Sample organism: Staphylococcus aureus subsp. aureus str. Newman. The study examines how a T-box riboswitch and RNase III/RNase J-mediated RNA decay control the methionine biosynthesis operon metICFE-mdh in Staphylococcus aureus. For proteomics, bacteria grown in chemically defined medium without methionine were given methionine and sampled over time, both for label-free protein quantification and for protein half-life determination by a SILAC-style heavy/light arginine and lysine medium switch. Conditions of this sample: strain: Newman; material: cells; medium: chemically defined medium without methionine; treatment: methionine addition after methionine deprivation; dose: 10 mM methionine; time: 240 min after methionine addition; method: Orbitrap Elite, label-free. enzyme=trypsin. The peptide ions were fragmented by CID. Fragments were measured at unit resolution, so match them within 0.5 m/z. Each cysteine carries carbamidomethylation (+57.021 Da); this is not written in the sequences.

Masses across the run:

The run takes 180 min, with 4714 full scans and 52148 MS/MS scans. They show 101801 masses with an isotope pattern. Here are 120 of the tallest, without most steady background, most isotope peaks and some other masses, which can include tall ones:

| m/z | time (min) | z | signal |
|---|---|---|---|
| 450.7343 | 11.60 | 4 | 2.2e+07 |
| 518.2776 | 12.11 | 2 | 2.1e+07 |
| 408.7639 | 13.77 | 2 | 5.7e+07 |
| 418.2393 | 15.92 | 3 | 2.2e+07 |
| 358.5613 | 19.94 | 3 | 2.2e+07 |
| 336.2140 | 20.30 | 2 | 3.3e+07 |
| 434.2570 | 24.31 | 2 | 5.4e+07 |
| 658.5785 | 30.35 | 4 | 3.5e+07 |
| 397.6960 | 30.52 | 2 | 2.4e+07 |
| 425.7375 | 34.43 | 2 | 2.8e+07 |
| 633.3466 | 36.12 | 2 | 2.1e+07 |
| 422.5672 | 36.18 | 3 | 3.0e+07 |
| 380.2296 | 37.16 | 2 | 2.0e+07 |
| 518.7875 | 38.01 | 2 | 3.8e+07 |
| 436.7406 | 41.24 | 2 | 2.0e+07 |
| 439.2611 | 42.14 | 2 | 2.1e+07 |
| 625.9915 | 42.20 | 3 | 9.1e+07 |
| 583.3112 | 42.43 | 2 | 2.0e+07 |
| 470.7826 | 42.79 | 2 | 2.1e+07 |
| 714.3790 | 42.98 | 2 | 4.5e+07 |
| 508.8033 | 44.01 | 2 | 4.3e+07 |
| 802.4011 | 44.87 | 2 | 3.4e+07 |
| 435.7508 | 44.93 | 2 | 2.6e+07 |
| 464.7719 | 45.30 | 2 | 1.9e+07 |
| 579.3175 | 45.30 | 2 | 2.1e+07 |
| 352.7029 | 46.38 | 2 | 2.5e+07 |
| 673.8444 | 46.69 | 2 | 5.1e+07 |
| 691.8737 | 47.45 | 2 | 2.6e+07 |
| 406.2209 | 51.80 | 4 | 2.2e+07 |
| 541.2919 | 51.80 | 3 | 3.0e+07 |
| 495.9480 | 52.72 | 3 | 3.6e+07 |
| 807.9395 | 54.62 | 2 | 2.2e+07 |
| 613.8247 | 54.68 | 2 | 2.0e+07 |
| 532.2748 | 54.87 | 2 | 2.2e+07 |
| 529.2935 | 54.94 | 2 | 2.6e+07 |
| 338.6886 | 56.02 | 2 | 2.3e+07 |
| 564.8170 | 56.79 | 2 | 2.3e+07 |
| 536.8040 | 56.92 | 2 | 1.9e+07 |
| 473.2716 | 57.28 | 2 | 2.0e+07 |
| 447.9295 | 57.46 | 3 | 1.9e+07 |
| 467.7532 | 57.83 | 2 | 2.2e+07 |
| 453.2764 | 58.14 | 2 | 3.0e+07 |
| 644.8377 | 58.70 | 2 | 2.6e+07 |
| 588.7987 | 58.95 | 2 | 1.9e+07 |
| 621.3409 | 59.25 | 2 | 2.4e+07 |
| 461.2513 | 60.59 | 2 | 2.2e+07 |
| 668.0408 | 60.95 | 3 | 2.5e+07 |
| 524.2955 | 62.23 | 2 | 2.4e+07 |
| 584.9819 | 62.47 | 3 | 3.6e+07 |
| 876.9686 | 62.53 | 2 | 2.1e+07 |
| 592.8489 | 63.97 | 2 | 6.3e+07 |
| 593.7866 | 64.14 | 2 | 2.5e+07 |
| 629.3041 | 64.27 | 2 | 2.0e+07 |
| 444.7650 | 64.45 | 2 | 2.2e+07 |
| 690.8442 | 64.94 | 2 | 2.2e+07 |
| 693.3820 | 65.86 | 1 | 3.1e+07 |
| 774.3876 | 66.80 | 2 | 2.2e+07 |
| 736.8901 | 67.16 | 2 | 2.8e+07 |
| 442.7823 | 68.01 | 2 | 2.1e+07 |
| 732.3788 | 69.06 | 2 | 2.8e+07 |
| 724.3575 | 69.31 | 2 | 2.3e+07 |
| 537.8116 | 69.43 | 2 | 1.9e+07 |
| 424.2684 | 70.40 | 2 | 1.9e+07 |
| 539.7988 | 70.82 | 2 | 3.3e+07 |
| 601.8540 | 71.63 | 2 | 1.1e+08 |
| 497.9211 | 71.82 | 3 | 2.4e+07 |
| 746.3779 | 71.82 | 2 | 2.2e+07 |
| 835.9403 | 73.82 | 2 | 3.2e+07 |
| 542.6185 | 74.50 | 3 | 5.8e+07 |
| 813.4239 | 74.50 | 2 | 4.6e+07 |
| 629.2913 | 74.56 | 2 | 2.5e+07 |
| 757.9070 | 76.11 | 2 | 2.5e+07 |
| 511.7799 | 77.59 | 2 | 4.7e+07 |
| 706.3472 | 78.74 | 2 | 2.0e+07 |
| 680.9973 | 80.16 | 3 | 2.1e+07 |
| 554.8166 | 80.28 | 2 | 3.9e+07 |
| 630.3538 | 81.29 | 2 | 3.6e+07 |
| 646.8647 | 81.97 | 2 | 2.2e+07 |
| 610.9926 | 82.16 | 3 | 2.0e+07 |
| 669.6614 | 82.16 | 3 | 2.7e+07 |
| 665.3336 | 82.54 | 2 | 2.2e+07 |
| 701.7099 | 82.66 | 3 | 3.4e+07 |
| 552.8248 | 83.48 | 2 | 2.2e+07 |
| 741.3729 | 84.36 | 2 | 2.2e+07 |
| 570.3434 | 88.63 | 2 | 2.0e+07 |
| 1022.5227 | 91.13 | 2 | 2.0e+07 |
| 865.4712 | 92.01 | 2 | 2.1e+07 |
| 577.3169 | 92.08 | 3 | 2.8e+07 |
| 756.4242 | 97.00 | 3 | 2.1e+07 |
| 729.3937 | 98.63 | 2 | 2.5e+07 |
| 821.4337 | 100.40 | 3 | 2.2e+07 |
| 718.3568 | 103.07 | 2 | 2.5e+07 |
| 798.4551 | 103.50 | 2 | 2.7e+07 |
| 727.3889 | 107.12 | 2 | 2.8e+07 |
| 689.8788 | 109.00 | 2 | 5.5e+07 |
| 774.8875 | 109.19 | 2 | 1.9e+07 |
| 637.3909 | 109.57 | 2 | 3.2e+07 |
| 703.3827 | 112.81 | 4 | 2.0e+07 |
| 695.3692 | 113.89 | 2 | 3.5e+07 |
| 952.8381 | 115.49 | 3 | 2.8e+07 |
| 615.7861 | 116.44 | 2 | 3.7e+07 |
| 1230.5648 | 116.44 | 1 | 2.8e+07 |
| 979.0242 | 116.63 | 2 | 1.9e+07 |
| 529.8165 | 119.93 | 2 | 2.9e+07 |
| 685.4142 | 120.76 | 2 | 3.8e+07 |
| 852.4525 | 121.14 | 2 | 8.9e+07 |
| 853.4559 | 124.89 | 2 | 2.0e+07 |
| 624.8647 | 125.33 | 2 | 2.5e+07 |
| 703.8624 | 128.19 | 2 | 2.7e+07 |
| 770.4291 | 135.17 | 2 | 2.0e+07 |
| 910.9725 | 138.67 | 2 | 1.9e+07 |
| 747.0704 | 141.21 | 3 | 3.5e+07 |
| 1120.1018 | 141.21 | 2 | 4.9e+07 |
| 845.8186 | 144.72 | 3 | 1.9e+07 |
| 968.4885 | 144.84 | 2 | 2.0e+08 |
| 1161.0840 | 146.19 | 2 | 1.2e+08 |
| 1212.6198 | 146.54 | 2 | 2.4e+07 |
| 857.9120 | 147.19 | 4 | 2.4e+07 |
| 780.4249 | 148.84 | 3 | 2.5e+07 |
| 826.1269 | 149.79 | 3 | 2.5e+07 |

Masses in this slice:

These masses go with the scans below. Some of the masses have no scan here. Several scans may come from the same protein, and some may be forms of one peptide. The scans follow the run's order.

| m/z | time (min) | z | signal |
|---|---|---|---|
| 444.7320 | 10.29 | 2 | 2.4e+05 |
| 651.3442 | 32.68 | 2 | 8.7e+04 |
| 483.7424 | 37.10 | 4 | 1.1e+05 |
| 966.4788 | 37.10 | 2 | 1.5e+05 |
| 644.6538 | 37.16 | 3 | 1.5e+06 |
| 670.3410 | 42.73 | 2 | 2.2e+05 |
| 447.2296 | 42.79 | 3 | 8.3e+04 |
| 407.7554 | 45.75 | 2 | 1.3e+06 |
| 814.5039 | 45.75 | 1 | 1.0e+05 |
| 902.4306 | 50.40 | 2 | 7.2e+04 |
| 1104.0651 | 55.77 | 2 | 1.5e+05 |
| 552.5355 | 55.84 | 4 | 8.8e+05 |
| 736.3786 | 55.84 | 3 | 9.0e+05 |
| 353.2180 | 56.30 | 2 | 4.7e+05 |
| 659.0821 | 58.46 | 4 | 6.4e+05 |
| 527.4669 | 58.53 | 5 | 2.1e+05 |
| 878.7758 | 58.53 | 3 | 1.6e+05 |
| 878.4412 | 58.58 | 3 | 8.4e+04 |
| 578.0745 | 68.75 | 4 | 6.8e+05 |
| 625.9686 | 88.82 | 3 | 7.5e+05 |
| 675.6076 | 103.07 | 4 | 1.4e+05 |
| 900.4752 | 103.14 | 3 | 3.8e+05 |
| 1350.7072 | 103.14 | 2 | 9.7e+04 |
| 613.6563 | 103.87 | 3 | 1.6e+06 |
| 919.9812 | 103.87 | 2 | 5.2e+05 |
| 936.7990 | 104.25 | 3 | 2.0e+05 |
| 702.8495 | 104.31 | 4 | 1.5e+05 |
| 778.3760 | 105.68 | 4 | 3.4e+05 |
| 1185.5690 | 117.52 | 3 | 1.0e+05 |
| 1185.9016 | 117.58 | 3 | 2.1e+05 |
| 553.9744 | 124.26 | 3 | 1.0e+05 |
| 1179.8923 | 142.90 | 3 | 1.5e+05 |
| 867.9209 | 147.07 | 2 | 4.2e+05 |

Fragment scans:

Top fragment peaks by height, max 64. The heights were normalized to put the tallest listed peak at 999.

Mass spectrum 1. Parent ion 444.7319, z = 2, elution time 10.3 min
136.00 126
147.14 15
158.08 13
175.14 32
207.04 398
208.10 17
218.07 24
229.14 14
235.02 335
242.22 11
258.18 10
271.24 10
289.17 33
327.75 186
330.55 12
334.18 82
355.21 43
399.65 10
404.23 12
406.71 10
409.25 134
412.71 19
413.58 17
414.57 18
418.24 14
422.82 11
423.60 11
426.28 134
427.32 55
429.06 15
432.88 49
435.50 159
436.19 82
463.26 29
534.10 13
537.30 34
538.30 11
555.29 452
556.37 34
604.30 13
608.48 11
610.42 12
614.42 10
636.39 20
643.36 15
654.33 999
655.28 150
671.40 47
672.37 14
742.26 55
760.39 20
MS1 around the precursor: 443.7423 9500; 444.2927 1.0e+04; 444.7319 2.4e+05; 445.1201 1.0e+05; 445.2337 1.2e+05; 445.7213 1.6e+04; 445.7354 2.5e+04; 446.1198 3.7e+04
Best match: AYVEAHAK
Probability correct: 99%
From: 2-isopropylmalate synthase (leuA, A6QIQ3)
Explained peaks: imm(Y) at 136.00, a2 at 207.04, b2 at 235.02, y6^2 at 327.75, b3 at 334.18, y3 at 355.21, y4-17 or y7^2 at 409.25, y4 at 426.28, precursor-18^2 at 435.50, b4 at 463.26, y5-18 at 537.30, y5 at 555.29, y5 iso1 at 556.37, y6-18 at 636.39, y6 at 654.33, y6 iso1 at 655.28, b6 at 671.40, b6 iso1 at 672.37, b7 at 742.26

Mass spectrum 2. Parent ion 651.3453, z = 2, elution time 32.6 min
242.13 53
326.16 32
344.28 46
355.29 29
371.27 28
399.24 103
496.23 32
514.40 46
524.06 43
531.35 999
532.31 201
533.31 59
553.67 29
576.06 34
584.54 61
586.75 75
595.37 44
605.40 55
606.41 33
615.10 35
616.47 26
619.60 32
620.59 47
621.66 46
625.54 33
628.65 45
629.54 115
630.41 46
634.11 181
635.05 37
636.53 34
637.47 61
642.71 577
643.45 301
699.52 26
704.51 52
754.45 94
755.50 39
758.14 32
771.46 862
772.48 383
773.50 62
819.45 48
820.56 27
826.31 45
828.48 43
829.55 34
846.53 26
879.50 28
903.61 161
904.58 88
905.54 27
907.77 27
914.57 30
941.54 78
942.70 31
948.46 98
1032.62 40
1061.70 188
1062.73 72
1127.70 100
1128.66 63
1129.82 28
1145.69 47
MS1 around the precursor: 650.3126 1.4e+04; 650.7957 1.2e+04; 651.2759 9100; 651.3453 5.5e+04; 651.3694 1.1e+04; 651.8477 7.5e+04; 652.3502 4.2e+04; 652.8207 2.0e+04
Best match: RIEGTVN(deam)GIGER
Probability correct: 99%
From: 2-isopropylmalate synthase (leuA, A6QIQ3)
Explained peaks: y3-17 at 344.28, a3 at 371.27, b3 at 399.24, y5-17 at 514.40, y5 at 531.35, y5 iso1 at 532.31, precursor-18^2 at 642.71, b7-17 at 754.45, b7-17 iso1 at 755.50, b7 at 771.46, b7 iso1 at 772.48, y8 at 846.53, y9 at 903.61, y9 iso1 at 904.58, b9 at 941.54, b9 iso1 at 942.70, y10 at 1032.62, b11 at 1127.70, y11 at 1145.69

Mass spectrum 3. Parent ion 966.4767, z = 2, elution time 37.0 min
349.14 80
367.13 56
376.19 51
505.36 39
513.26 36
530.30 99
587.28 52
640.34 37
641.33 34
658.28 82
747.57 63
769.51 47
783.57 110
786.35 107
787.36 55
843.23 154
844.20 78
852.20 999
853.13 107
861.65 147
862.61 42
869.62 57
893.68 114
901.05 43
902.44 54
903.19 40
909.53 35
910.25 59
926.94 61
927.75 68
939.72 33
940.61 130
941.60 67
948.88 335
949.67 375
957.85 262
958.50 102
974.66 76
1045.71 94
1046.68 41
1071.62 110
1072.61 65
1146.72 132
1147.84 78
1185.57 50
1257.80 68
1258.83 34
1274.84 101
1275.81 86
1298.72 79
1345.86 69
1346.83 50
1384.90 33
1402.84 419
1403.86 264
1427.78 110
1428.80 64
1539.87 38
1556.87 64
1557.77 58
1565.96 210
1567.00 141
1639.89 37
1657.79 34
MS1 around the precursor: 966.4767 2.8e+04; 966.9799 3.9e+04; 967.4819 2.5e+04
Best match: NDHYGAQTALNLEETKK
Probability correct: 99%
From: 2-isopropylmalate synthase (leuA, A6QIQ3)
Explained peaks: b3-18 at 349.14, b3 at 367.13, y4 at 505.36, b4-17 at 513.26, b4 at 530.30, b5 at 587.28, b6-18 at 640.34, b6 at 658.28, y6 at 747.57, b7-17 at 769.51, y14^2 at 783.57, b7 at 786.35, b7 iso1 at 787.36, y15-18^2 at 843.23, y15^2 at 852.20, y7 at 861.65, y7 iso1 at 862.61, b16^2 at 893.68, y16^2 at 909.53, b9-18 at 940.61, precursor-18^2 at 957.85, b9 at 958.50, y8 at 974.66, y9 at 1045.71, y9 iso1 at 1046.68, b10 at 1071.62, b10 iso1 at 1072.61, y10 at 1146.72, y10 iso1 at 1147.84, b11 at 1185.57, y11-17 at 1257.80, y11-17 iso1 at 1258.83, y11 at 1274.84, y11 iso1 at 1275.81, b12 at 1298.72, y12 at 1345.86, y12 iso1 at 1346.83, y13-18 at 1384.90, y13 at 1402.84, y13 iso1 at 1403.86, b13 at 1427.78, b13 iso1 at 1428.80, b14-17 at 1539.87, b14 at 1556.87, b14 iso1 at 1557.77, y14 at 1565.96, y14 iso1 at 1567.00, b15-18 at 1639.89, b15 at 1657.79

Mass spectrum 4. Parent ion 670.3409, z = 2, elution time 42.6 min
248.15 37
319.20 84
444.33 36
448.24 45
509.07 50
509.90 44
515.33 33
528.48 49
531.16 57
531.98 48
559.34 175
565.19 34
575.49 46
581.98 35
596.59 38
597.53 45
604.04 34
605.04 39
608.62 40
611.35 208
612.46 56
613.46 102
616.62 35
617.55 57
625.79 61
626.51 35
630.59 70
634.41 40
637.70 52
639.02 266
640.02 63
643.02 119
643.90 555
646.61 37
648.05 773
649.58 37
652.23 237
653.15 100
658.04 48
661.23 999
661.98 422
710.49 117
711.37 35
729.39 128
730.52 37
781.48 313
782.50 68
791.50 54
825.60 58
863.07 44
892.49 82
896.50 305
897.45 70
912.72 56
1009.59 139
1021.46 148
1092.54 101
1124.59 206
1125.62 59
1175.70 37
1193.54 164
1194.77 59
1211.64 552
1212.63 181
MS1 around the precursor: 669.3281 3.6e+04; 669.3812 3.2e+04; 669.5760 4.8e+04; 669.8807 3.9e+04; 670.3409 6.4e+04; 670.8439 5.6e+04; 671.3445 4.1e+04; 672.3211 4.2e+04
Best match: KSDIDAVYEATK
Probability correct: 99%
From: 2-isopropylmalate synthase (leuA, A6QIQ3)
Explained peaks: y2 at 248.15, y3 at 319.20, b4 at 444.33, y4 at 448.24, b5 at 559.34, y5 at 611.35, b6-17 at 613.46, precursor-18^2 at 661.23, y6 at 710.49, b7 at 729.39, b7 iso1 at 730.52, y7 at 781.48, y7 iso1 at 782.50, b8 at 892.49, y8 at 896.50, y8 iso1 at 897.45, y9 at 1009.59, b9 at 1021.46, b10 at 1092.54, y10 at 1124.59, y10 iso1 at 1125.62, b11-18 at 1175.70, b11 at 1193.54, y11 at 1211.64, y11 iso1 at 1212.63

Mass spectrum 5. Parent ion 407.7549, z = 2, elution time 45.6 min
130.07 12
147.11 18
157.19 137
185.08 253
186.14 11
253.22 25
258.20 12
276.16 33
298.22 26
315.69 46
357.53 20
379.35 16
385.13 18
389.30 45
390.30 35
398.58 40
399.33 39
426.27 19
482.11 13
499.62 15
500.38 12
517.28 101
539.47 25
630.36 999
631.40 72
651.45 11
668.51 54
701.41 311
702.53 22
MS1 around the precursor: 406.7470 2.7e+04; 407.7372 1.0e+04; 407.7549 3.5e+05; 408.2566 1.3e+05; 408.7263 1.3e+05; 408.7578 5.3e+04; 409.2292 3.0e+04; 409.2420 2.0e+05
Best match: IALQLEK
Probability correct: 99%
From: 2-isopropylmalate synthase (leuA, A6QIQ3)
Explained peaks: y1 at 147.11, a2 at 157.19, b2 at 185.08, y2 at 276.16, b3 at 298.22, y5^2 at 315.69, y3 at 389.30, b4 at 426.27, y4 at 517.28, b5 at 539.47, y5 at 630.36, y5 iso1 at 631.40, b6 at 668.51, y6 at 701.41, y6 iso1 at 702.53

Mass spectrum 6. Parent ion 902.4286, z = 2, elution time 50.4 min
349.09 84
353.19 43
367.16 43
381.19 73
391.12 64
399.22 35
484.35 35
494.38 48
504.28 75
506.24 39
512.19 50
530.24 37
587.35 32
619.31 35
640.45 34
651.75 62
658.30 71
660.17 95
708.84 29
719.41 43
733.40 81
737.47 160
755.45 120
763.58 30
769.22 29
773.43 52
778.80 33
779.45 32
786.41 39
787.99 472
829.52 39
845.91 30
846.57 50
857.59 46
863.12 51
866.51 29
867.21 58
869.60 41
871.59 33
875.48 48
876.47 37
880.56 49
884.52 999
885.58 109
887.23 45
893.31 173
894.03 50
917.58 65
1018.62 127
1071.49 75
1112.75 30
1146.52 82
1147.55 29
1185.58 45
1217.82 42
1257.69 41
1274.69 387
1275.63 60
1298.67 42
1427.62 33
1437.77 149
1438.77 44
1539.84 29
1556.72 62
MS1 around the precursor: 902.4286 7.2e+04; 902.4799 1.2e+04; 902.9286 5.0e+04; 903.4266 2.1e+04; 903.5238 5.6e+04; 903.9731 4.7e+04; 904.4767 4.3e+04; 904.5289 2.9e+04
Compared with scan 3, the neutral mass is about 128.10 Da lighter. Recurring here: that scan's b5, b6, b7, b10, b11, b12, b13 and b14. Moved by the same mass: that scan's y6 to 619.31 (y5 here), y7 to 733.40 (y6 here), y8 to 846.57 (y7 here), y9 to 917.58 (y8 here), y10 to 1018.62 (y9 here).
Best match: NDHYGAQTALNLEETK
Probability correct: 99%
From: 2-isopropylmalate synthase (leuA, A6QIQ3)
Explained peaks: b3-18 at 349.09, b3 at 367.16, y4 at 506.24, b4-18 at 512.19, b4 at 530.24, b5 at 587.35, y5 at 619.31, b6 at 658.30, y13^2 at 719.41, y6 at 733.40, b7 at 786.41, y14^2 at 787.99, y7 at 846.57, precursor-18^2 at 893.31, y8 at 917.58, y9 at 1018.62, b10 at 1071.49, y10 at 1146.52, y10 iso1 at 1147.55, b11 at 1185.58, y12-17 at 1257.69, y12 at 1274.69, y12 iso1 at 1275.63, b12 at 1298.67, b13 at 1427.62, y13 at 1437.77, y13 iso1 at 1438.77, b14 at 1556.72

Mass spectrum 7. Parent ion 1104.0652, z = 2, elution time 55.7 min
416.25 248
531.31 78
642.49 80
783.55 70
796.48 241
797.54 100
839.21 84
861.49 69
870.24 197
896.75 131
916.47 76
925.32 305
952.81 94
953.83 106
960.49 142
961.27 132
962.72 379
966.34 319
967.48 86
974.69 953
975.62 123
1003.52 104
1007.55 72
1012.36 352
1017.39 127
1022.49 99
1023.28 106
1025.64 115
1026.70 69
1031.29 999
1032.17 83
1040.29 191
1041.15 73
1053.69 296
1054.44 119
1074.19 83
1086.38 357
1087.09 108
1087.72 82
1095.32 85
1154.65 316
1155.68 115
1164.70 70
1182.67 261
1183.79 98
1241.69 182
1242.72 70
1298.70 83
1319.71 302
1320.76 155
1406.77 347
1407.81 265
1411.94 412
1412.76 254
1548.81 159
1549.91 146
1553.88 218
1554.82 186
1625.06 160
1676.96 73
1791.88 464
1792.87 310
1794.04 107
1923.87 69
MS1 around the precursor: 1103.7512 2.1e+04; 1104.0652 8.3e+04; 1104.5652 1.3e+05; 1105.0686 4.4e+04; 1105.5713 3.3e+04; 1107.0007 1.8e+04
Best match: AIVGQNAFSHESGIHQDGVLK
Probability correct: 99%
From: 2-isopropylmalate synthase (leuA, A6QIQ3)
Explained peaks: y4 at 416.25, y5 at 531.31, y6-17 at 642.49, b8-18 at 783.55, y7 at 796.48, y7 iso1 at 797.54, b16^2 at 839.21, y16^2 at 870.24, b17^2 at 896.75, b18^2 or y17-18^2 at 925.32, y18^2 at 962.72, b19^2 at 974.69, b10-18 at 1007.55, y19^2 at 1012.36, b10 at 1025.64, b10 iso1 at 1026.70, b20^2 at 1031.29, y10 at 1053.69, precursor-18^2 at 1095.32, b11 at 1154.65, b11 iso1 at 1155.68, y11-18 at 1164.70, y11 at 1182.67, y11 iso1 at 1183.79, b12 at 1241.69, b12 iso1 at 1242.72, b13 at 1298.70, y12 at 1319.71, y12 iso1 at 1320.76, y13 at 1406.77, y13 iso1 at 1407.81, b14 at 1411.94, b14 iso1 at 1412.76, b15 at 1548.81, b15 iso1 at 1549.91, y14 at 1553.88, y14 iso1 at 1554.82, y15 at 1625.06, b16 at 1676.96, b17 at 1791.88, b17 iso1 at 1792.87, y18 at 1923.87

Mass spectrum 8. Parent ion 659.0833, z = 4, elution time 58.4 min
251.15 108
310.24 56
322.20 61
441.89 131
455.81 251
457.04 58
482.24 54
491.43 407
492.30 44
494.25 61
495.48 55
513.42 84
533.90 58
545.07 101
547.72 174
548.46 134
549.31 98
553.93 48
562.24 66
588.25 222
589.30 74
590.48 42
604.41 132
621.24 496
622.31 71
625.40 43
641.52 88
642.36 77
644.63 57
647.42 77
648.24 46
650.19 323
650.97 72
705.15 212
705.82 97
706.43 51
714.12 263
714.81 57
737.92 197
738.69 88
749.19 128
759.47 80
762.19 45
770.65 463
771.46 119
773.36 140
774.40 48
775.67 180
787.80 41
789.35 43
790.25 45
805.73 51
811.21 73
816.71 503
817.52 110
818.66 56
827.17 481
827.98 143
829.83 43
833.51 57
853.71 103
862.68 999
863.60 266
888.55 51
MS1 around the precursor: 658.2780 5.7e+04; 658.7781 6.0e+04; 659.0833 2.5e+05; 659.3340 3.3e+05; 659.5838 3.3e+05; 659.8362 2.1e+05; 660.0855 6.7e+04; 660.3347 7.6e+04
Best match: SVSDRDIHAIIQGSEHEHQALYK
Probability correct: 99%
From: 2-isopropylmalate synthase (leuA, A6QIQ3)
Explained peaks: y2 at 310.24, b8^2 at 455.81, b9^2 at 491.43, y4 at 494.25, y8^2 at 513.42, b5 at 545.07, b10^2 at 547.72, b11^2 or y5-18 at 604.41, y16^3 or y10^2 at 621.24, y11^2 at 650.19, y12^2 or b19^3 at 714.12, b20^3 at 737.92, y19^3 at 749.19, y6 at 759.47, y13^2 at 770.65, b7 at 773.36, b7 iso1 at 774.40, b21^3 at 775.67, y21^3 at 816.71, y14^2 at 827.17, y15^2 at 862.68, y7 at 888.55

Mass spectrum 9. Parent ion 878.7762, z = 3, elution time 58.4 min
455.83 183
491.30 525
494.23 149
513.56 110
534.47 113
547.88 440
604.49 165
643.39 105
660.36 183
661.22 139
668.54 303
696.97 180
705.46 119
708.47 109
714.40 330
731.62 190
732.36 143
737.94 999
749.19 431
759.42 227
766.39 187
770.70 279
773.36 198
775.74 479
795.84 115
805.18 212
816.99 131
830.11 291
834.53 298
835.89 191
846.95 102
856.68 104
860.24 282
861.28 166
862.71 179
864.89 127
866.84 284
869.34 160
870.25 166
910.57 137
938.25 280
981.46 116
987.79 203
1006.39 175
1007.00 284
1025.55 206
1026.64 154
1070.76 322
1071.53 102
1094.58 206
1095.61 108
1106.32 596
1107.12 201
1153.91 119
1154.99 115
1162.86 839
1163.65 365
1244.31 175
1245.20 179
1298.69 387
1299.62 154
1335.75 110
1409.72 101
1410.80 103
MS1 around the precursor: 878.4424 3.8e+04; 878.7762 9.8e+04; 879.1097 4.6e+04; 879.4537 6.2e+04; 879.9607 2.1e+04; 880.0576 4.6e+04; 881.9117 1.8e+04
Best match: SVSDRDIHAIIQGSEHEHQALYK as its M+1 isotope
Probability correct: 98%
From: 2-isopropylmalate synthase (leuA, A6QIQ3)
Explained peaks: b8^2 at 455.83, b9^2 at 491.30, y4 at 494.23, b10^2 at 547.88, b6 at 660.36, b12^2 at 668.54, b13^2 at 696.97, b20^3 at 737.94, y19^3 at 749.19, y6 at 759.42, y13^2 at 770.70, b7 at 773.36, b21^3 at 775.74, b15^2 at 805.18, y15^2 at 862.71, b8 at 910.57, b17^2 at 938.25, b9 at 981.46, y17^2 at 987.79, b18^2 at 1006.39, y8 at 1025.55, y8 iso1 at 1026.64, b19^2 at 1070.76, b10 at 1094.58, b10 iso1 at 1095.61, b20^2 at 1106.32, b21^2 at 1162.86, b22^2 at 1244.31, y11 at 1298.69, y11 iso1 at 1299.62, b12 at 1335.75

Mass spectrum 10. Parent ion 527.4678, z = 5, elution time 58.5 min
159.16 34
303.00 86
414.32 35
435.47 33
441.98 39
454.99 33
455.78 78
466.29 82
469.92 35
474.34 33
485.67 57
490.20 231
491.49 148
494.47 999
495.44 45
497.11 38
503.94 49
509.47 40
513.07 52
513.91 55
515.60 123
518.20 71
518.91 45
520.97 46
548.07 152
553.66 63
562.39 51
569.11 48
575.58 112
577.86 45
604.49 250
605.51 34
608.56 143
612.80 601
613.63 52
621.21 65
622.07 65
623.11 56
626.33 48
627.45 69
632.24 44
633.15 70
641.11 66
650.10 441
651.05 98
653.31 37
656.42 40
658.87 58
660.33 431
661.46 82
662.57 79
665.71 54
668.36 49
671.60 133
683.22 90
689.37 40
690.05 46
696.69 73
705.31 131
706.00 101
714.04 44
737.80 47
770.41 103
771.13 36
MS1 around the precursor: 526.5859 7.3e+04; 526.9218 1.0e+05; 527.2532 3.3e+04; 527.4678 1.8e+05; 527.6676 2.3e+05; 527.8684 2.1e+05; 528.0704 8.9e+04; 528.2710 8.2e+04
Same neutral mass as scan 8, in a different charge state and at about the same time. Recurring here: scan 8's b9^2, b10^2, y4, y11^2 and y13^2.
Best match: SVSDRDIHAIIQGSEHEHQALYK
Probability correct: 99%
From: 2-isopropylmalate synthase (leuA, A6QIQ3)
Explained peaks: a2 at 159.16, b9^2 at 491.49, y4 at 494.47, y4 iso1 at 495.44, b10^2 at 548.07, y15^3 at 575.58, b11^2 at 604.49, y11^2 at 650.10, b6 at 660.33, b6 iso1 at 661.46, b18^3 at 671.60, y13^2 at 770.41

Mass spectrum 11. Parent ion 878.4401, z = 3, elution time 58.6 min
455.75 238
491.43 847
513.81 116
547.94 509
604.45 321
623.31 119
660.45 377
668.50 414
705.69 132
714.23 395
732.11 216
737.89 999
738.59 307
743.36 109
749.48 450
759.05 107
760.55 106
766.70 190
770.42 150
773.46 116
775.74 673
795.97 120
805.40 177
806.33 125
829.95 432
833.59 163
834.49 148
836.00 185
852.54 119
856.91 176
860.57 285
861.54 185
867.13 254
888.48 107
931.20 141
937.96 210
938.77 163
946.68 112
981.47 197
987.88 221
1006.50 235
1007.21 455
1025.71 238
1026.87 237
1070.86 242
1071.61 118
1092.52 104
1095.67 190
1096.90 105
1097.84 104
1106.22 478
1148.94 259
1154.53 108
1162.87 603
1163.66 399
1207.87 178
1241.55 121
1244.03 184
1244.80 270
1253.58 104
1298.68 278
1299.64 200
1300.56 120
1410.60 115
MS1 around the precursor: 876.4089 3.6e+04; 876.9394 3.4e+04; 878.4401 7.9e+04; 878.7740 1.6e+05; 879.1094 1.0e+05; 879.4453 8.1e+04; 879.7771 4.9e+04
Same neutral mass as scan 10, at another charge and at about the same time. Shared peaks include scan 10's b6, b9^2, b10^2 and y13^2.
Best match: SVSDRDIHAIIQGSEHEHQALYK
Probability correct: 99%
From: 2-isopropylmalate synthase (leuA, A6QIQ3)
Explained peaks: b8^2 at 455.75, b9^2 at 491.43, b10^2 at 547.94, b11^2 or y5-18 at 604.45, b6 at 660.45, b12^2 at 668.50, y12^2 at 714.23, b20^3 at 737.89, y19^3 at 749.48, y13^2 at 770.42, b7 at 773.46, b21^3 at 775.74, b15^2 at 805.40, b22^3 at 829.95, y7 at 888.48, y16^2 at 931.20, b17^2 at 937.96, b9 at 981.47, y17^2 at 987.88, b18^2 at 1006.50, y8 at 1025.71, b19^2 at 1070.86, b20^2 at 1106.22, y9 at 1154.53, b21^2 at 1162.87, b11 at 1207.87, y10 at 1241.55, y11 at 1298.68, y11 iso1 at 1299.64

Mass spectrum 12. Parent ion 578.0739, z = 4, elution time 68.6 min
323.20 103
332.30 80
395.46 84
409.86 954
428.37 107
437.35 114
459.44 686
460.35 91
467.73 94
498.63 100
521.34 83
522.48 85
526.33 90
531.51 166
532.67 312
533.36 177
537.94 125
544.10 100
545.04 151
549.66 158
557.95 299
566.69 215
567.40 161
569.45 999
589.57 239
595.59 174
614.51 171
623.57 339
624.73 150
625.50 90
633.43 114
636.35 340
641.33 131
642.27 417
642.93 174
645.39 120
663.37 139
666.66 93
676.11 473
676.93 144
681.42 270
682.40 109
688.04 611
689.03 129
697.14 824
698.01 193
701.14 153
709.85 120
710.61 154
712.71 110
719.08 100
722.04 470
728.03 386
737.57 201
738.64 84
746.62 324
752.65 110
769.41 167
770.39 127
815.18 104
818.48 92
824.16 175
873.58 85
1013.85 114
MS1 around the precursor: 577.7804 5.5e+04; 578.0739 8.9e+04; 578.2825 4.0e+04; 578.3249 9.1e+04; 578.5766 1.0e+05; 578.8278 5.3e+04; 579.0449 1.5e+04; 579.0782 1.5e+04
Best match: DAAKPVVHVFIATSPIHLEHK
Probability correct: 99%
From: 2-isopropylmalate synthase (leuA, A6QIQ3)
Explained peaks: b8^2 at 409.86, b9^2 at 459.44, y4 at 526.33, b10^2 at 532.67, b11^2 at 589.57, y11^2 at 623.57, y17^3 at 642.27, y5-18 at 645.39, y5 at 663.37, b7 at 681.42, b7 iso1 at 682.40, y12^2 at 697.14, b14^2 at 719.08, b20^3 at 722.04, y13^2 at 746.62, y14^2 or b16-18^2 at 815.18, b8 at 818.48, b16^2 at 824.16, y7 at 873.58, b19^2 at 1013.85

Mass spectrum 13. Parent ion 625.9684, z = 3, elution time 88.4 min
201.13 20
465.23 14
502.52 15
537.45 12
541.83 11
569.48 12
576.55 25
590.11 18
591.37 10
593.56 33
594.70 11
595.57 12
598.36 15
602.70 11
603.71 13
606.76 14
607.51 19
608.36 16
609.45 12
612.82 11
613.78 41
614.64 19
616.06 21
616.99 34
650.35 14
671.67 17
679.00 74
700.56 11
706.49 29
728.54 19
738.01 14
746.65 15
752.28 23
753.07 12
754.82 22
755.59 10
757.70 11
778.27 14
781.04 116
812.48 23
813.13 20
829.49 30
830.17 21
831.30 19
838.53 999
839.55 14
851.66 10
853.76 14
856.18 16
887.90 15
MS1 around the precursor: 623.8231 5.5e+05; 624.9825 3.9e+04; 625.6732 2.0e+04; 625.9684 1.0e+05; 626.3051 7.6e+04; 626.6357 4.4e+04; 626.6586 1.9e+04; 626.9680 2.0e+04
Best match: TVN(deam)GFGIDHDILQASCK
Probability correct: 95%
From: 2-isopropylmalate synthase (leuA, A6QIQ3)
Explained peaks: b2 at 201.13, y5 at 593.56, y5 iso1 at 594.70, y12^2 at 679.00, y14^2 at 781.04, y15-18^2 at 829.49, y15^2 at 838.53

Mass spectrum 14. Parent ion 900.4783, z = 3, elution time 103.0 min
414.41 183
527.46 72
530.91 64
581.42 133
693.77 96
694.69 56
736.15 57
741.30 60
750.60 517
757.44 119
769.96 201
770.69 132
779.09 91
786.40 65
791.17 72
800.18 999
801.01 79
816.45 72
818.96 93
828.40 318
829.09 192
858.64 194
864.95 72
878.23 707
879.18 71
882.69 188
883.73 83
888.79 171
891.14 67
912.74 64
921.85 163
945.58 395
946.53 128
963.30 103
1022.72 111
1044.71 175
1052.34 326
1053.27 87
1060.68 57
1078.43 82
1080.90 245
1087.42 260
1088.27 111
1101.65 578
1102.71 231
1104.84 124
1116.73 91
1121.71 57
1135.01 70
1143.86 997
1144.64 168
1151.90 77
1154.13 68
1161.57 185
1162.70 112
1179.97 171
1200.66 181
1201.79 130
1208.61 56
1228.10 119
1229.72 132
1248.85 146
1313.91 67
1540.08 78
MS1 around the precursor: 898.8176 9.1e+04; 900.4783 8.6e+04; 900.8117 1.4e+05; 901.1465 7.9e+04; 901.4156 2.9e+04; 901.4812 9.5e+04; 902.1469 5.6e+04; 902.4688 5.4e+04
Best match: HRETYEIMTPQLVGVSTTELPLGK
Probability correct: 99%
From: 2-isopropylmalate synthase (leuA, A6QIQ3)
Explained peaks: y4 at 414.41, y5 at 527.46, b8^2 at 530.91, b9^2 at 581.42, b11^2 at 693.77, b12^2 at 750.60, y7 at 757.44, y15^2 at 769.96, b13-18^2 at 791.17, b13^2 at 800.18, b6 at 816.45, b14^2 at 828.40, y8 at 858.64, b15^2 at 878.23, b16^2 at 921.85, y9 at 945.58, y9 iso1 at 946.53, b17-18^2 at 963.30, b18^2 at 1022.72, y10 at 1044.71, b8 at 1060.68, b19^2 at 1087.42, y11 at 1101.65, y11 iso1 at 1102.71, b20^2 at 1143.86, b9 at 1161.57, b9 iso1 at 1162.70, y12 at 1200.66, y12 iso1 at 1201.79, b22^2 at 1248.85, y13 at 1313.91

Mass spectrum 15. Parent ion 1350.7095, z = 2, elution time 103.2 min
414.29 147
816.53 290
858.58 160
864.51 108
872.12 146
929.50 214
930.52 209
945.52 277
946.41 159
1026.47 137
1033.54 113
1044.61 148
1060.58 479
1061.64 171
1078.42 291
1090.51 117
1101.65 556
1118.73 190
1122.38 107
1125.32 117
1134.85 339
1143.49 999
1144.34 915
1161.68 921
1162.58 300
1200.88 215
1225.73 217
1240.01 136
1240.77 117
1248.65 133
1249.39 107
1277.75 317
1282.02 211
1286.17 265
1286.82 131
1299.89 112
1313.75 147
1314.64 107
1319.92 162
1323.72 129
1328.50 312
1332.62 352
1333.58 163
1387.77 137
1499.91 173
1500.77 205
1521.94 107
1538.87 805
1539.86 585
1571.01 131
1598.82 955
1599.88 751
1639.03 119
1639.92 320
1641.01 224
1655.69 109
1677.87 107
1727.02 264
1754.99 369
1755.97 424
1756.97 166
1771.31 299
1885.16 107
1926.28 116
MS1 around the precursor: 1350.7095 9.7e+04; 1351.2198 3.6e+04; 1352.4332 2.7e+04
Best match: HRETYEIMTPQLVGVSTTELPLGK as its M+1 isotope
Probability correct: 90%
Could also be: HRETYEIMTPQ(deam)LVGVSTTELPLGK (5%)
A deamidated peptide is hard to tell from a heavier isotope of the unmodified one.
From: 2-isopropylmalate synthase (leuA, A6QIQ3)
Explained peaks (top candidate): y4 at 414.29, b6 at 816.53, y8 at 858.58, b7 at 929.50, y9 at 945.52, y9 iso1 at 946.41, y10 at 1044.61, b8 at 1060.58, b8 iso1 at 1061.64, y11 at 1101.65, b9-18 or b20^2 at 1143.49, b9 at 1161.68, b9 iso1 at 1162.58, y12 at 1200.88, y23^2 at 1282.02, y13 at 1313.75, y13 iso1 at 1314.64, b12 at 1499.91, y15-17 at 1521.94, y15 at 1538.87, y15 iso1 at 1539.86, b13 at 1598.82, b13 iso1 at 1599.88, y16 at 1639.92, y16 iso1 at 1641.01, b14 at 1655.69, b15 at 1754.99, b15 iso1 at 1755.97

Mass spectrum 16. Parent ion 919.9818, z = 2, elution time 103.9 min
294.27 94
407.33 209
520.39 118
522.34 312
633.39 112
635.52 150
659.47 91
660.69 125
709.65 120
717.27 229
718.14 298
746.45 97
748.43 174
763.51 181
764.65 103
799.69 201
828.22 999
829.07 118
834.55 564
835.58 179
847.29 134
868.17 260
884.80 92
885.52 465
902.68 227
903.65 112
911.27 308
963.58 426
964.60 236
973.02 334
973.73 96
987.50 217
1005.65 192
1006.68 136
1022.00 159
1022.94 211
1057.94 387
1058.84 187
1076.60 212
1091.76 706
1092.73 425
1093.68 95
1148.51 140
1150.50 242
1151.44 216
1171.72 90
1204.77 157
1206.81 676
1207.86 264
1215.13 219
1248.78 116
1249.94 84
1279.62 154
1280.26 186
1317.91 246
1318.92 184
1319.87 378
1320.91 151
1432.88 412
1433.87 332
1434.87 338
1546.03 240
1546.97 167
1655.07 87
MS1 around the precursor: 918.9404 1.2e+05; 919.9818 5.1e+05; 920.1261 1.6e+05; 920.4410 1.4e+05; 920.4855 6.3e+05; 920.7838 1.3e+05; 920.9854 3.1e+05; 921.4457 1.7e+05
Best match: ALGYDIDKEAQIDLFK
Probability correct: 99%
From: 2-isopropylmalate synthase (leuA, A6QIQ3)
Explained peaks: y2 at 294.27, y3 at 407.33, b5 at 520.39, y4 at 522.34, b6 at 633.39, y5 at 635.52, y11^2 at 660.69, y12^2 at 718.14, y6-17 at 746.45, b7 at 748.43, y6 at 763.51, y6 iso1 at 764.65, y13^2 at 799.69, y14^2 at 828.22, y7 at 834.55, y7 iso1 at 835.58, b15^2 at 847.29, y15^2 at 884.80, precursor-18^2 at 911.27, y8 at 963.58, y8 iso1 at 964.60, b9-18 at 987.50, b9 at 1005.65, b9 iso1 at 1006.68, b10 at 1076.60, y9 at 1091.76, y9 iso1 at 1092.73, b11 at 1204.77, y10 at 1206.81, y10 iso1 at 1207.86, b12 at 1317.91, b12 iso1 at 1318.92, y11 at 1319.87, y11 iso1 at 1320.91, b13 at 1432.88, b13 iso1 at 1433.87, y12 at 1434.87, b14 at 1546.03, b14 iso1 at 1546.97, y14 at 1655.07

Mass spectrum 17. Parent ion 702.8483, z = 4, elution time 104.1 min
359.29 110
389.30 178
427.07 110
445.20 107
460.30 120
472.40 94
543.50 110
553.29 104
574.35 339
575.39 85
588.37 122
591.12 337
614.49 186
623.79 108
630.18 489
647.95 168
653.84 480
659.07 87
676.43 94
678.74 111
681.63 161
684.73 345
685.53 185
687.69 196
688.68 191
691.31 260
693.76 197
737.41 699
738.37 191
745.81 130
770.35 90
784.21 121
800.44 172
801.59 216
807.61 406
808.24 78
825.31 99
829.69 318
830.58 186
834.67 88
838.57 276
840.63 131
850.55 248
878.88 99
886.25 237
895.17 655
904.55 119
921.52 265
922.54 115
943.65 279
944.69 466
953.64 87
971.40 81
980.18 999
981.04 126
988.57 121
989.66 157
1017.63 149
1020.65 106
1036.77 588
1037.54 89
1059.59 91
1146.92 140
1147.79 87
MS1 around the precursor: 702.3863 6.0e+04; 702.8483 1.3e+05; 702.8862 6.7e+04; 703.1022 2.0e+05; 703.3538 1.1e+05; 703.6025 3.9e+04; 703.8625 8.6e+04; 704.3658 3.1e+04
Best match: DKEGHIYQDSSIGTGSIVAIYNAVDR
Probability correct: 99%
From: 2-isopropylmalate synthase (leuA, A6QIQ3)
Explained peaks: y3 at 389.30, y4 at 460.30, y5 at 574.35, y5 iso1 at 575.39, b18^3 at 630.18, b19^3 at 653.84, y6 at 737.41, y6 iso1 at 738.37, b23^3 at 807.61, b16-18^2 at 829.69, b16^2 at 838.57, y7 at 850.55, b17^2 at 895.17, y8 at 921.52, y8 iso1 at 922.54, b18^2 at 944.69, b8 at 971.40, b19^2 at 980.18, y9 at 1020.65, b20^2 at 1036.77

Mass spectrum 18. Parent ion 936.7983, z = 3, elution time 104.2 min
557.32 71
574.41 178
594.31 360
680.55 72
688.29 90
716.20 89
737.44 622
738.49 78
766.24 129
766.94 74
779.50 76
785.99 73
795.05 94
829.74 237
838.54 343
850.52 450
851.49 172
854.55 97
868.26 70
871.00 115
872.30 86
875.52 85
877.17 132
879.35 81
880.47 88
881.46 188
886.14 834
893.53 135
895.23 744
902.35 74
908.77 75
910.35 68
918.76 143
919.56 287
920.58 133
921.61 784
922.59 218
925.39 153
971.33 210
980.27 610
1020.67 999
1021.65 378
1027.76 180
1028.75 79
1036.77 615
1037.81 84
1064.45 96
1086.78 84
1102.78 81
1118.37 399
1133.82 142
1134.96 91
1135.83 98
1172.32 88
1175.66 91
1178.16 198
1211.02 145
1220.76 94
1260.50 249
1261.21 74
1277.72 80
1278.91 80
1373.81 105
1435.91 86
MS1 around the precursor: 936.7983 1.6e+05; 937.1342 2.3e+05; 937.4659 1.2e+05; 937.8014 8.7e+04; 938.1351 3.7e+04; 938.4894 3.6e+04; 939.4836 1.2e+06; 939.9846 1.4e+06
The same neutral mass as scan 17, in a different charge state and at about the same time. Shared peaks include that scan's b17^2, b19^2, b20^2, y5, y6, y7, y8 and y9.
Best match: DKEGHIYQDSSIGTGSIVAIYNAVDR
Probability correct: 99%
From: 2-isopropylmalate synthase (leuA, A6QIQ3)
Explained peaks: y5-17 at 557.32, y5 at 574.41, b6 at 680.55, b13^2 at 716.20, y6 at 737.44, y6 iso1 at 738.49, b15-18^2 at 785.99, b15^2 at 795.05, b16^2 at 838.54, y7 at 850.52, y7 iso1 at 851.49, b17-18^2 at 886.14, b17^2 at 895.23, y18^2 at 919.56, y8 at 921.61, y8 iso1 at 922.59, b19^2 at 980.27, y9 at 1020.67, y9 iso1 at 1021.65, b20-18^2 at 1027.76, b20^2 at 1036.77, b21^2 at 1118.37, y10 at 1133.82, y10 iso1 at 1134.96, y11 at 1220.76, b24^2 or b11 at 1260.50, y12 at 1277.72, y12 iso1 at 1278.91, b12 at 1373.81, y14 at 1435.91

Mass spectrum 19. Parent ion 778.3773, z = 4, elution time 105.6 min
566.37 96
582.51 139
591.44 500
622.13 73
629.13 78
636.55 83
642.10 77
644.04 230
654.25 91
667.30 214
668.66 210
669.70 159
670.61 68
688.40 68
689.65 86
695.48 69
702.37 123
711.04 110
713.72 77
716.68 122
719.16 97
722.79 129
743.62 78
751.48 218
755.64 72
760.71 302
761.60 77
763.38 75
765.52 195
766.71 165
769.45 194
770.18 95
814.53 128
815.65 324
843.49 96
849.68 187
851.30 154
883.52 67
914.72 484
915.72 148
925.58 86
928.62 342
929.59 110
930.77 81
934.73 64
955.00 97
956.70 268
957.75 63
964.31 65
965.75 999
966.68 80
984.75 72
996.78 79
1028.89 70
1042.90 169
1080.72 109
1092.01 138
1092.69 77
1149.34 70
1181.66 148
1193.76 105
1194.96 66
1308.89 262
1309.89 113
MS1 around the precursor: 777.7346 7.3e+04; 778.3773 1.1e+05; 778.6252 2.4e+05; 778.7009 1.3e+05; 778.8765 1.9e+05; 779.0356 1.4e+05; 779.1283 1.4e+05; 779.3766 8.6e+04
Best match: SSHIQIFDTTLRDGEQTPGVNFTFDER
Probability correct: 90%
From: 2-isopropylmalate synthase (leuA, A6QIQ3)
Explained peaks: y4 at 566.37, y10^2 at 591.44, y11^2 at 642.10, y5 at 667.30, y6 at 814.53, b22^3 at 815.65, b15^2 at 851.30, y16-18^2 at 925.58, b8 or y7 at 928.62, y16^2 at 934.73, b17-18^2 at 956.70, b17^2 at 965.75, b19^2 at 1042.90, y19^2 or b20^2 at 1092.01, b21^2 at 1149.34, y10 at 1181.66

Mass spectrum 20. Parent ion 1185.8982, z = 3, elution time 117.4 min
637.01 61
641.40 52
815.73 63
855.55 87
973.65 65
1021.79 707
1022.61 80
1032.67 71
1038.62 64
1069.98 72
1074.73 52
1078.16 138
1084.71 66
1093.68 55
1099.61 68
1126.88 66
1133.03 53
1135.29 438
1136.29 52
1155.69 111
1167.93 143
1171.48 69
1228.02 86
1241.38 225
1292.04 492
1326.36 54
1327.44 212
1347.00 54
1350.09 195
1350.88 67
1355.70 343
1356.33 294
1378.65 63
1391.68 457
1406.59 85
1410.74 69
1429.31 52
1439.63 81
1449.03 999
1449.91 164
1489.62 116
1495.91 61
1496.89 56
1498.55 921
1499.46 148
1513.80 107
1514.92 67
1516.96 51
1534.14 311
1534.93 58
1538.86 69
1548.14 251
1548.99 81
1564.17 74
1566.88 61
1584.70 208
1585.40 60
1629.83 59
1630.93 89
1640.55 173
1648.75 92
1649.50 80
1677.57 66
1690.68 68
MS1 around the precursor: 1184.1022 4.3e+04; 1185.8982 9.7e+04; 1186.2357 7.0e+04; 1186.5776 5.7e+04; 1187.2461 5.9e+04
Best match: CVQTAVDAGATVIN(deam)IPDTVGYSYHDEYAHIFK
Probability correct: 45%
From: 2-isopropylmalate synthase (leuA, A6QIQ3), if the peptide is right
Explained peaks: b6-18 at 641.40, y17^2 at 1021.79, y18^2 at 1078.16, y19^2 at 1135.29, b12-18 at 1155.69, y21^2 at 1241.38, y22^2 at 1292.04, y23^2 at 1327.44, y24^2 at 1356.33, y25^2 at 1391.68, y26^2 at 1449.03, y27-18^2 at 1489.62, y27^2 at 1498.55, y28^2 at 1534.14, y29^2 at 1584.70, y13 at 1629.83, y30^2 at 1648.75

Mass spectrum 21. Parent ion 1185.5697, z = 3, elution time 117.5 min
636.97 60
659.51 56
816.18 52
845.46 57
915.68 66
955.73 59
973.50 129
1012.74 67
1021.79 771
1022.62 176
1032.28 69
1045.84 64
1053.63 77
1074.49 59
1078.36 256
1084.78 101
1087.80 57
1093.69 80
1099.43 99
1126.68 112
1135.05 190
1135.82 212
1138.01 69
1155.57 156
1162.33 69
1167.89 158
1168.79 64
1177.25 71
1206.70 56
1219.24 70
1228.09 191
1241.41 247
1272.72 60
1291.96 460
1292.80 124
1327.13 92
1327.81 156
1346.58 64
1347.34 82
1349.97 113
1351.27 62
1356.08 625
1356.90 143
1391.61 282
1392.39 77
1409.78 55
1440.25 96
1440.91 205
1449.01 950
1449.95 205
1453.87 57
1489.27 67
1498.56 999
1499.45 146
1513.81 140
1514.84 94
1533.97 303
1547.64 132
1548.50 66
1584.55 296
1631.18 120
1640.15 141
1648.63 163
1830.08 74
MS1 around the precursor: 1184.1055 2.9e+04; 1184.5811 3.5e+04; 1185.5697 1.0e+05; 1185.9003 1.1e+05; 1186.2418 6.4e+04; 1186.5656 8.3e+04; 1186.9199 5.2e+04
Best match: CVQTAVDAGATVINIPDTVGYSYHDEYAHIFK
Probability correct: 99%
From: 2-isopropylmalate synthase (leuA, A6QIQ3)
Explained peaks: b6 at 659.51, b8 at 845.46, y15^2 at 915.68, b10 at 973.50, y17^2 at 1021.79, b11 at 1074.49, y18^2 at 1078.36, y30^3 at 1099.43, y19^2 at 1135.05, b12-18 at 1155.57, y21^2 at 1241.41, y22^2 at 1291.96, y23^2 at 1327.13, y24^2 at 1356.08, y11-18 or y25^2 at 1391.61, y11 at 1409.78, y26^2 at 1449.01, y27-18^2 at 1489.27, y27^2 at 1498.56, b15 at 1513.81, b15 iso1 at 1514.84, y28^2 at 1533.97, y29^2 at 1584.55, b30^2 at 1631.18, y30^2 at 1648.63, y15 at 1830.08

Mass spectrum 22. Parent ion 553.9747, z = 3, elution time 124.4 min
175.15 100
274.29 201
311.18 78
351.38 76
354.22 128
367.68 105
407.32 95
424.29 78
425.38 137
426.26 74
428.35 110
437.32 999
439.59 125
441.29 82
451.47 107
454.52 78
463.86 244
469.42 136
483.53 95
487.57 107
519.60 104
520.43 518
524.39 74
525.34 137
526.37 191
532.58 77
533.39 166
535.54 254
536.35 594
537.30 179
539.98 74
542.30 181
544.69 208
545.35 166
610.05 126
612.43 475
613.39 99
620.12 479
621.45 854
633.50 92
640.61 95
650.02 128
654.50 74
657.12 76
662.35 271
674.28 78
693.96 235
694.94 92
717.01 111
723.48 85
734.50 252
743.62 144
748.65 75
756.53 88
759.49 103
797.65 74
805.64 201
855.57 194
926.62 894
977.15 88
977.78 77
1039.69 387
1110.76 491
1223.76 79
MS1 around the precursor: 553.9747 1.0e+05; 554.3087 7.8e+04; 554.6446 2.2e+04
Best match: AGNAALEEVALALYVR
Probability correct: 99%
From: 2-isopropylmalate synthase (leuA, A6QIQ3)
Explained peaks: y1 at 175.15, y2 at 274.29, y5^2 at 311.18, b9^2 at 428.35, y3 at 437.32, b10^2 at 463.86, b11^2 at 520.43, y4-18 at 532.58, b13^2 at 612.43, y5 at 621.45, y12^2 at 674.28, b14^2 at 693.96, y6 at 734.50, b15^2 at 743.62, b8 at 756.53, y7 at 805.64, b9 at 855.57, b10 at 926.62, b11 at 1039.69, b12 at 1110.76, b13 at 1223.76

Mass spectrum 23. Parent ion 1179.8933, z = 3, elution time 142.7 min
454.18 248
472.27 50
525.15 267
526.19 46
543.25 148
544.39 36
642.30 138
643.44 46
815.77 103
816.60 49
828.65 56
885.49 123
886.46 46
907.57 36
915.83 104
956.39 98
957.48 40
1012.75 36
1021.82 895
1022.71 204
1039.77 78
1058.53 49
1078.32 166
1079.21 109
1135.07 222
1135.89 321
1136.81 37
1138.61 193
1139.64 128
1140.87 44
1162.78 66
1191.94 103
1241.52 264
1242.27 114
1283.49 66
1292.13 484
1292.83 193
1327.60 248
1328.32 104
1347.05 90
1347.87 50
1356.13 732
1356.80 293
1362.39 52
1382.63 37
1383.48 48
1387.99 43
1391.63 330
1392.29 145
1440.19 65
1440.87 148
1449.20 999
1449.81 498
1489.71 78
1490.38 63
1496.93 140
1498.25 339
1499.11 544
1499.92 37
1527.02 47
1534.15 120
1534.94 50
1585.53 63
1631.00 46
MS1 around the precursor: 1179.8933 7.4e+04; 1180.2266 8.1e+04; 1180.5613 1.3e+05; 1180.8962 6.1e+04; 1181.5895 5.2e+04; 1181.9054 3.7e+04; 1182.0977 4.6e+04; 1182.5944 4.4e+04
Compared with scan 21, this peptide measures about 17.03 Da lighter. Shared peaks include scan 21's y17^2, y18^2, y19^2, y21^2, y22^2, y23^2, y24^2 and y28^2. Moved by the same mass: that scan's b6 to 642.30, b8 to 828.65, b10 to 956.39, b15 to 1496.93.
Best match: CVQ(-nh3)TAVDAGATVINIPDTVGYSYHDEYAHIFK
Probability correct: 70%
From: 2-isopropylmalate synthase (leuA, A6QIQ3), if the peptide is right
Explained peaks: b4-18 or y7^2 at 454.18, b4 at 472.27, b5-18 at 525.15, b5 at 543.25, b6 at 642.30, b6 iso1 at 643.44, y13^2 at 815.77, b8 at 828.65, b9 at 885.49, b9 iso1 at 886.46, y7 at 907.57, y15^2 at 915.83, b10 at 956.39, b10 iso1 at 957.48, y17-18^2 at 1012.75, y17^2 at 1021.82, y18^2 at 1078.32, y19^2 at 1135.07, b12-18 at 1138.61, b12-18 iso1 at 1139.64, y20^2 at 1191.94, y21^2 at 1241.52, y22^2 at 1292.13, y23^2 at 1327.60, y24^2 at 1356.13, y25^2 at 1391.63, b15 at 1496.93, y28^2 at 1534.15, y30-18^2 at 1631.00

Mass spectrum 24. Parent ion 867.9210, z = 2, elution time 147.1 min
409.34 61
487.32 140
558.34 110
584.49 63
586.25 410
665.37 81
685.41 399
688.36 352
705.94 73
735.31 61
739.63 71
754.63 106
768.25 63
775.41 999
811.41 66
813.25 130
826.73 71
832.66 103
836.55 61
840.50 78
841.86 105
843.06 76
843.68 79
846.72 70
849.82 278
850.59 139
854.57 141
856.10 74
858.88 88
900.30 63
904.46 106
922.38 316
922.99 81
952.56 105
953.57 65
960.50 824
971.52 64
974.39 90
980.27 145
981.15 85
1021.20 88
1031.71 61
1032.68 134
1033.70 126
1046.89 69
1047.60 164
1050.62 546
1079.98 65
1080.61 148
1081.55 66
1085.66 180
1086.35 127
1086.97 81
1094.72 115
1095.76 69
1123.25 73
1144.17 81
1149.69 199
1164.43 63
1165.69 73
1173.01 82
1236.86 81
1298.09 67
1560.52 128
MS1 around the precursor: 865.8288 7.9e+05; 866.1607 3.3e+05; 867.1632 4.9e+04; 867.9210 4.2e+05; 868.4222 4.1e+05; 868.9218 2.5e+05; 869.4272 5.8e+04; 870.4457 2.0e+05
Best match: (pyro)-QLFDVVQFSPEDATR
Probability correct: 99%
From: 2-isopropylmalate synthase (leuA, A6QIQ3)
Explained peaks: b4 at 487.32, a5 at 558.34, b5 at 586.25, b6 at 685.41, y6 at 688.36, y7 at 775.41, b7 at 813.25, precursor-18^2 at 858.88, y8-18 at 904.46, y8 at 922.38, b8 at 960.50, b9 at 1047.60, y9 at 1050.62, y10 at 1149.69, b14 at 1560.52

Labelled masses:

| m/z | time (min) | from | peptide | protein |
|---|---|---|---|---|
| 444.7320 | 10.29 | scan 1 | AYVEAHAK | leuA |
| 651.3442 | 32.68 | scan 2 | RIEGTVN(deam)GIGER | leuA |
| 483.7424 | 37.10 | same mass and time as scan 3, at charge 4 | NDHYGAQTALNLEETKK | leuA |
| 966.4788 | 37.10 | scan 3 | NDHYGAQTALNLEETKK | leuA |
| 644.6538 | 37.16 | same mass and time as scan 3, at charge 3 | NDHYGAQTALNLEETKK | leuA |
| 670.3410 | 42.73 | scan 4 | KSDIDAVYEATK | leuA |
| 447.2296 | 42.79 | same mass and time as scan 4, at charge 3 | KSDIDAVYEATK | leuA |
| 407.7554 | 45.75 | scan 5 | IALQLEK | leuA |
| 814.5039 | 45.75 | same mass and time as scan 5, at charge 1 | IALQLEK | leuA |
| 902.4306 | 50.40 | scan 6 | NDHYGAQTALNLEETK | leuA |
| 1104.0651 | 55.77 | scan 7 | AIVGQNAFSHESGIHQDGVLK | leuA |
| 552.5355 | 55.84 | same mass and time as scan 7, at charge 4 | AIVGQNAFSHESGIHQDGVLK | leuA |
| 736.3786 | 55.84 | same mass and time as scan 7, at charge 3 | AIVGQNAFSHESGIHQDGVLK | leuA |
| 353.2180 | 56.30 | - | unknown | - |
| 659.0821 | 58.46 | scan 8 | SVSDRDIHAIIQGSEHEHQALYK | leuA |
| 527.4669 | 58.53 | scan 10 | SVSDRDIHAIIQGSEHEHQALYK | leuA |
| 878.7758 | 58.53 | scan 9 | SVSDRDIHAIIQGSEHEHQALYK as its M+1 isotope | leuA |
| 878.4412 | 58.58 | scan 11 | SVSDRDIHAIIQGSEHEHQALYK | leuA |
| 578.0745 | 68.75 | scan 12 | DAAKPVVHVFIATSPIHLEHK | leuA |
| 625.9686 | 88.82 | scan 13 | TVN(deam)GFGIDHDILQASCK | leuA |
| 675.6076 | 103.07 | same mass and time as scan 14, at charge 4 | HRETYEIMTPQLVGVSTTELPLGK | leuA |
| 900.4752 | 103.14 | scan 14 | HRETYEIMTPQLVGVSTTELPLGK | leuA |
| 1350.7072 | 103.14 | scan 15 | HRETYEIMTPQLVGVSTTELPLGK as its M+1 isotope | leuA |
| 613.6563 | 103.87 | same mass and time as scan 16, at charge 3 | ALGYDIDKEAQIDLFK | leuA |
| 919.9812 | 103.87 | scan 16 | ALGYDIDKEAQIDLFK | leuA |
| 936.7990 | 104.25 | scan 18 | DKEGHIYQDSSIGTGSIVAIYNAVDR | leuA |
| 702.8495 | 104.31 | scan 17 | DKEGHIYQDSSIGTGSIVAIYNAVDR | leuA |
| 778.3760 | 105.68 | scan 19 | SSHIQIFDTTLRDGEQTPGVNFTFDER | leuA |
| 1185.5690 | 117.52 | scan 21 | CVQTAVDAGATVINIPDTVGYSYHDEYAHIFK | leuA |
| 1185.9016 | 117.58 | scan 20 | CVQTAVDAGATVIN(deam)IPDTVGYSYHDEYAHIFK (only a guess) | leuA, if the peptide is right |
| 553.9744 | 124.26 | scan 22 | AGNAALEEVALALYVR | leuA |
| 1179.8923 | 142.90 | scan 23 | CVQ(-nh3)TAVDAGATVINIPDTVGYSYHDEYAHIFK (uncertain) | leuA, if the peptide is right |
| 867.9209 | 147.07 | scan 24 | (pyro)-QLFDVVQFSPEDATR | leuA |

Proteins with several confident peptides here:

- Scans 1, 2, 3, 4, 5, 6, 7, 8, 9, 10, 11, 12, 13, 14, 15, 16, 17, 18, 19, 21, 22 and 24: 17 peptides of 2-isopropylmalate synthase (leuA, A6QIQ3). These scans cover residues 2-28, 31-37, 78-110, 131-145, 154-185, 224-268, 286-330, 343-358, 369-391, 413-438 and 474-498 of its 509 residues. Scans 20 and 23 may belong here too.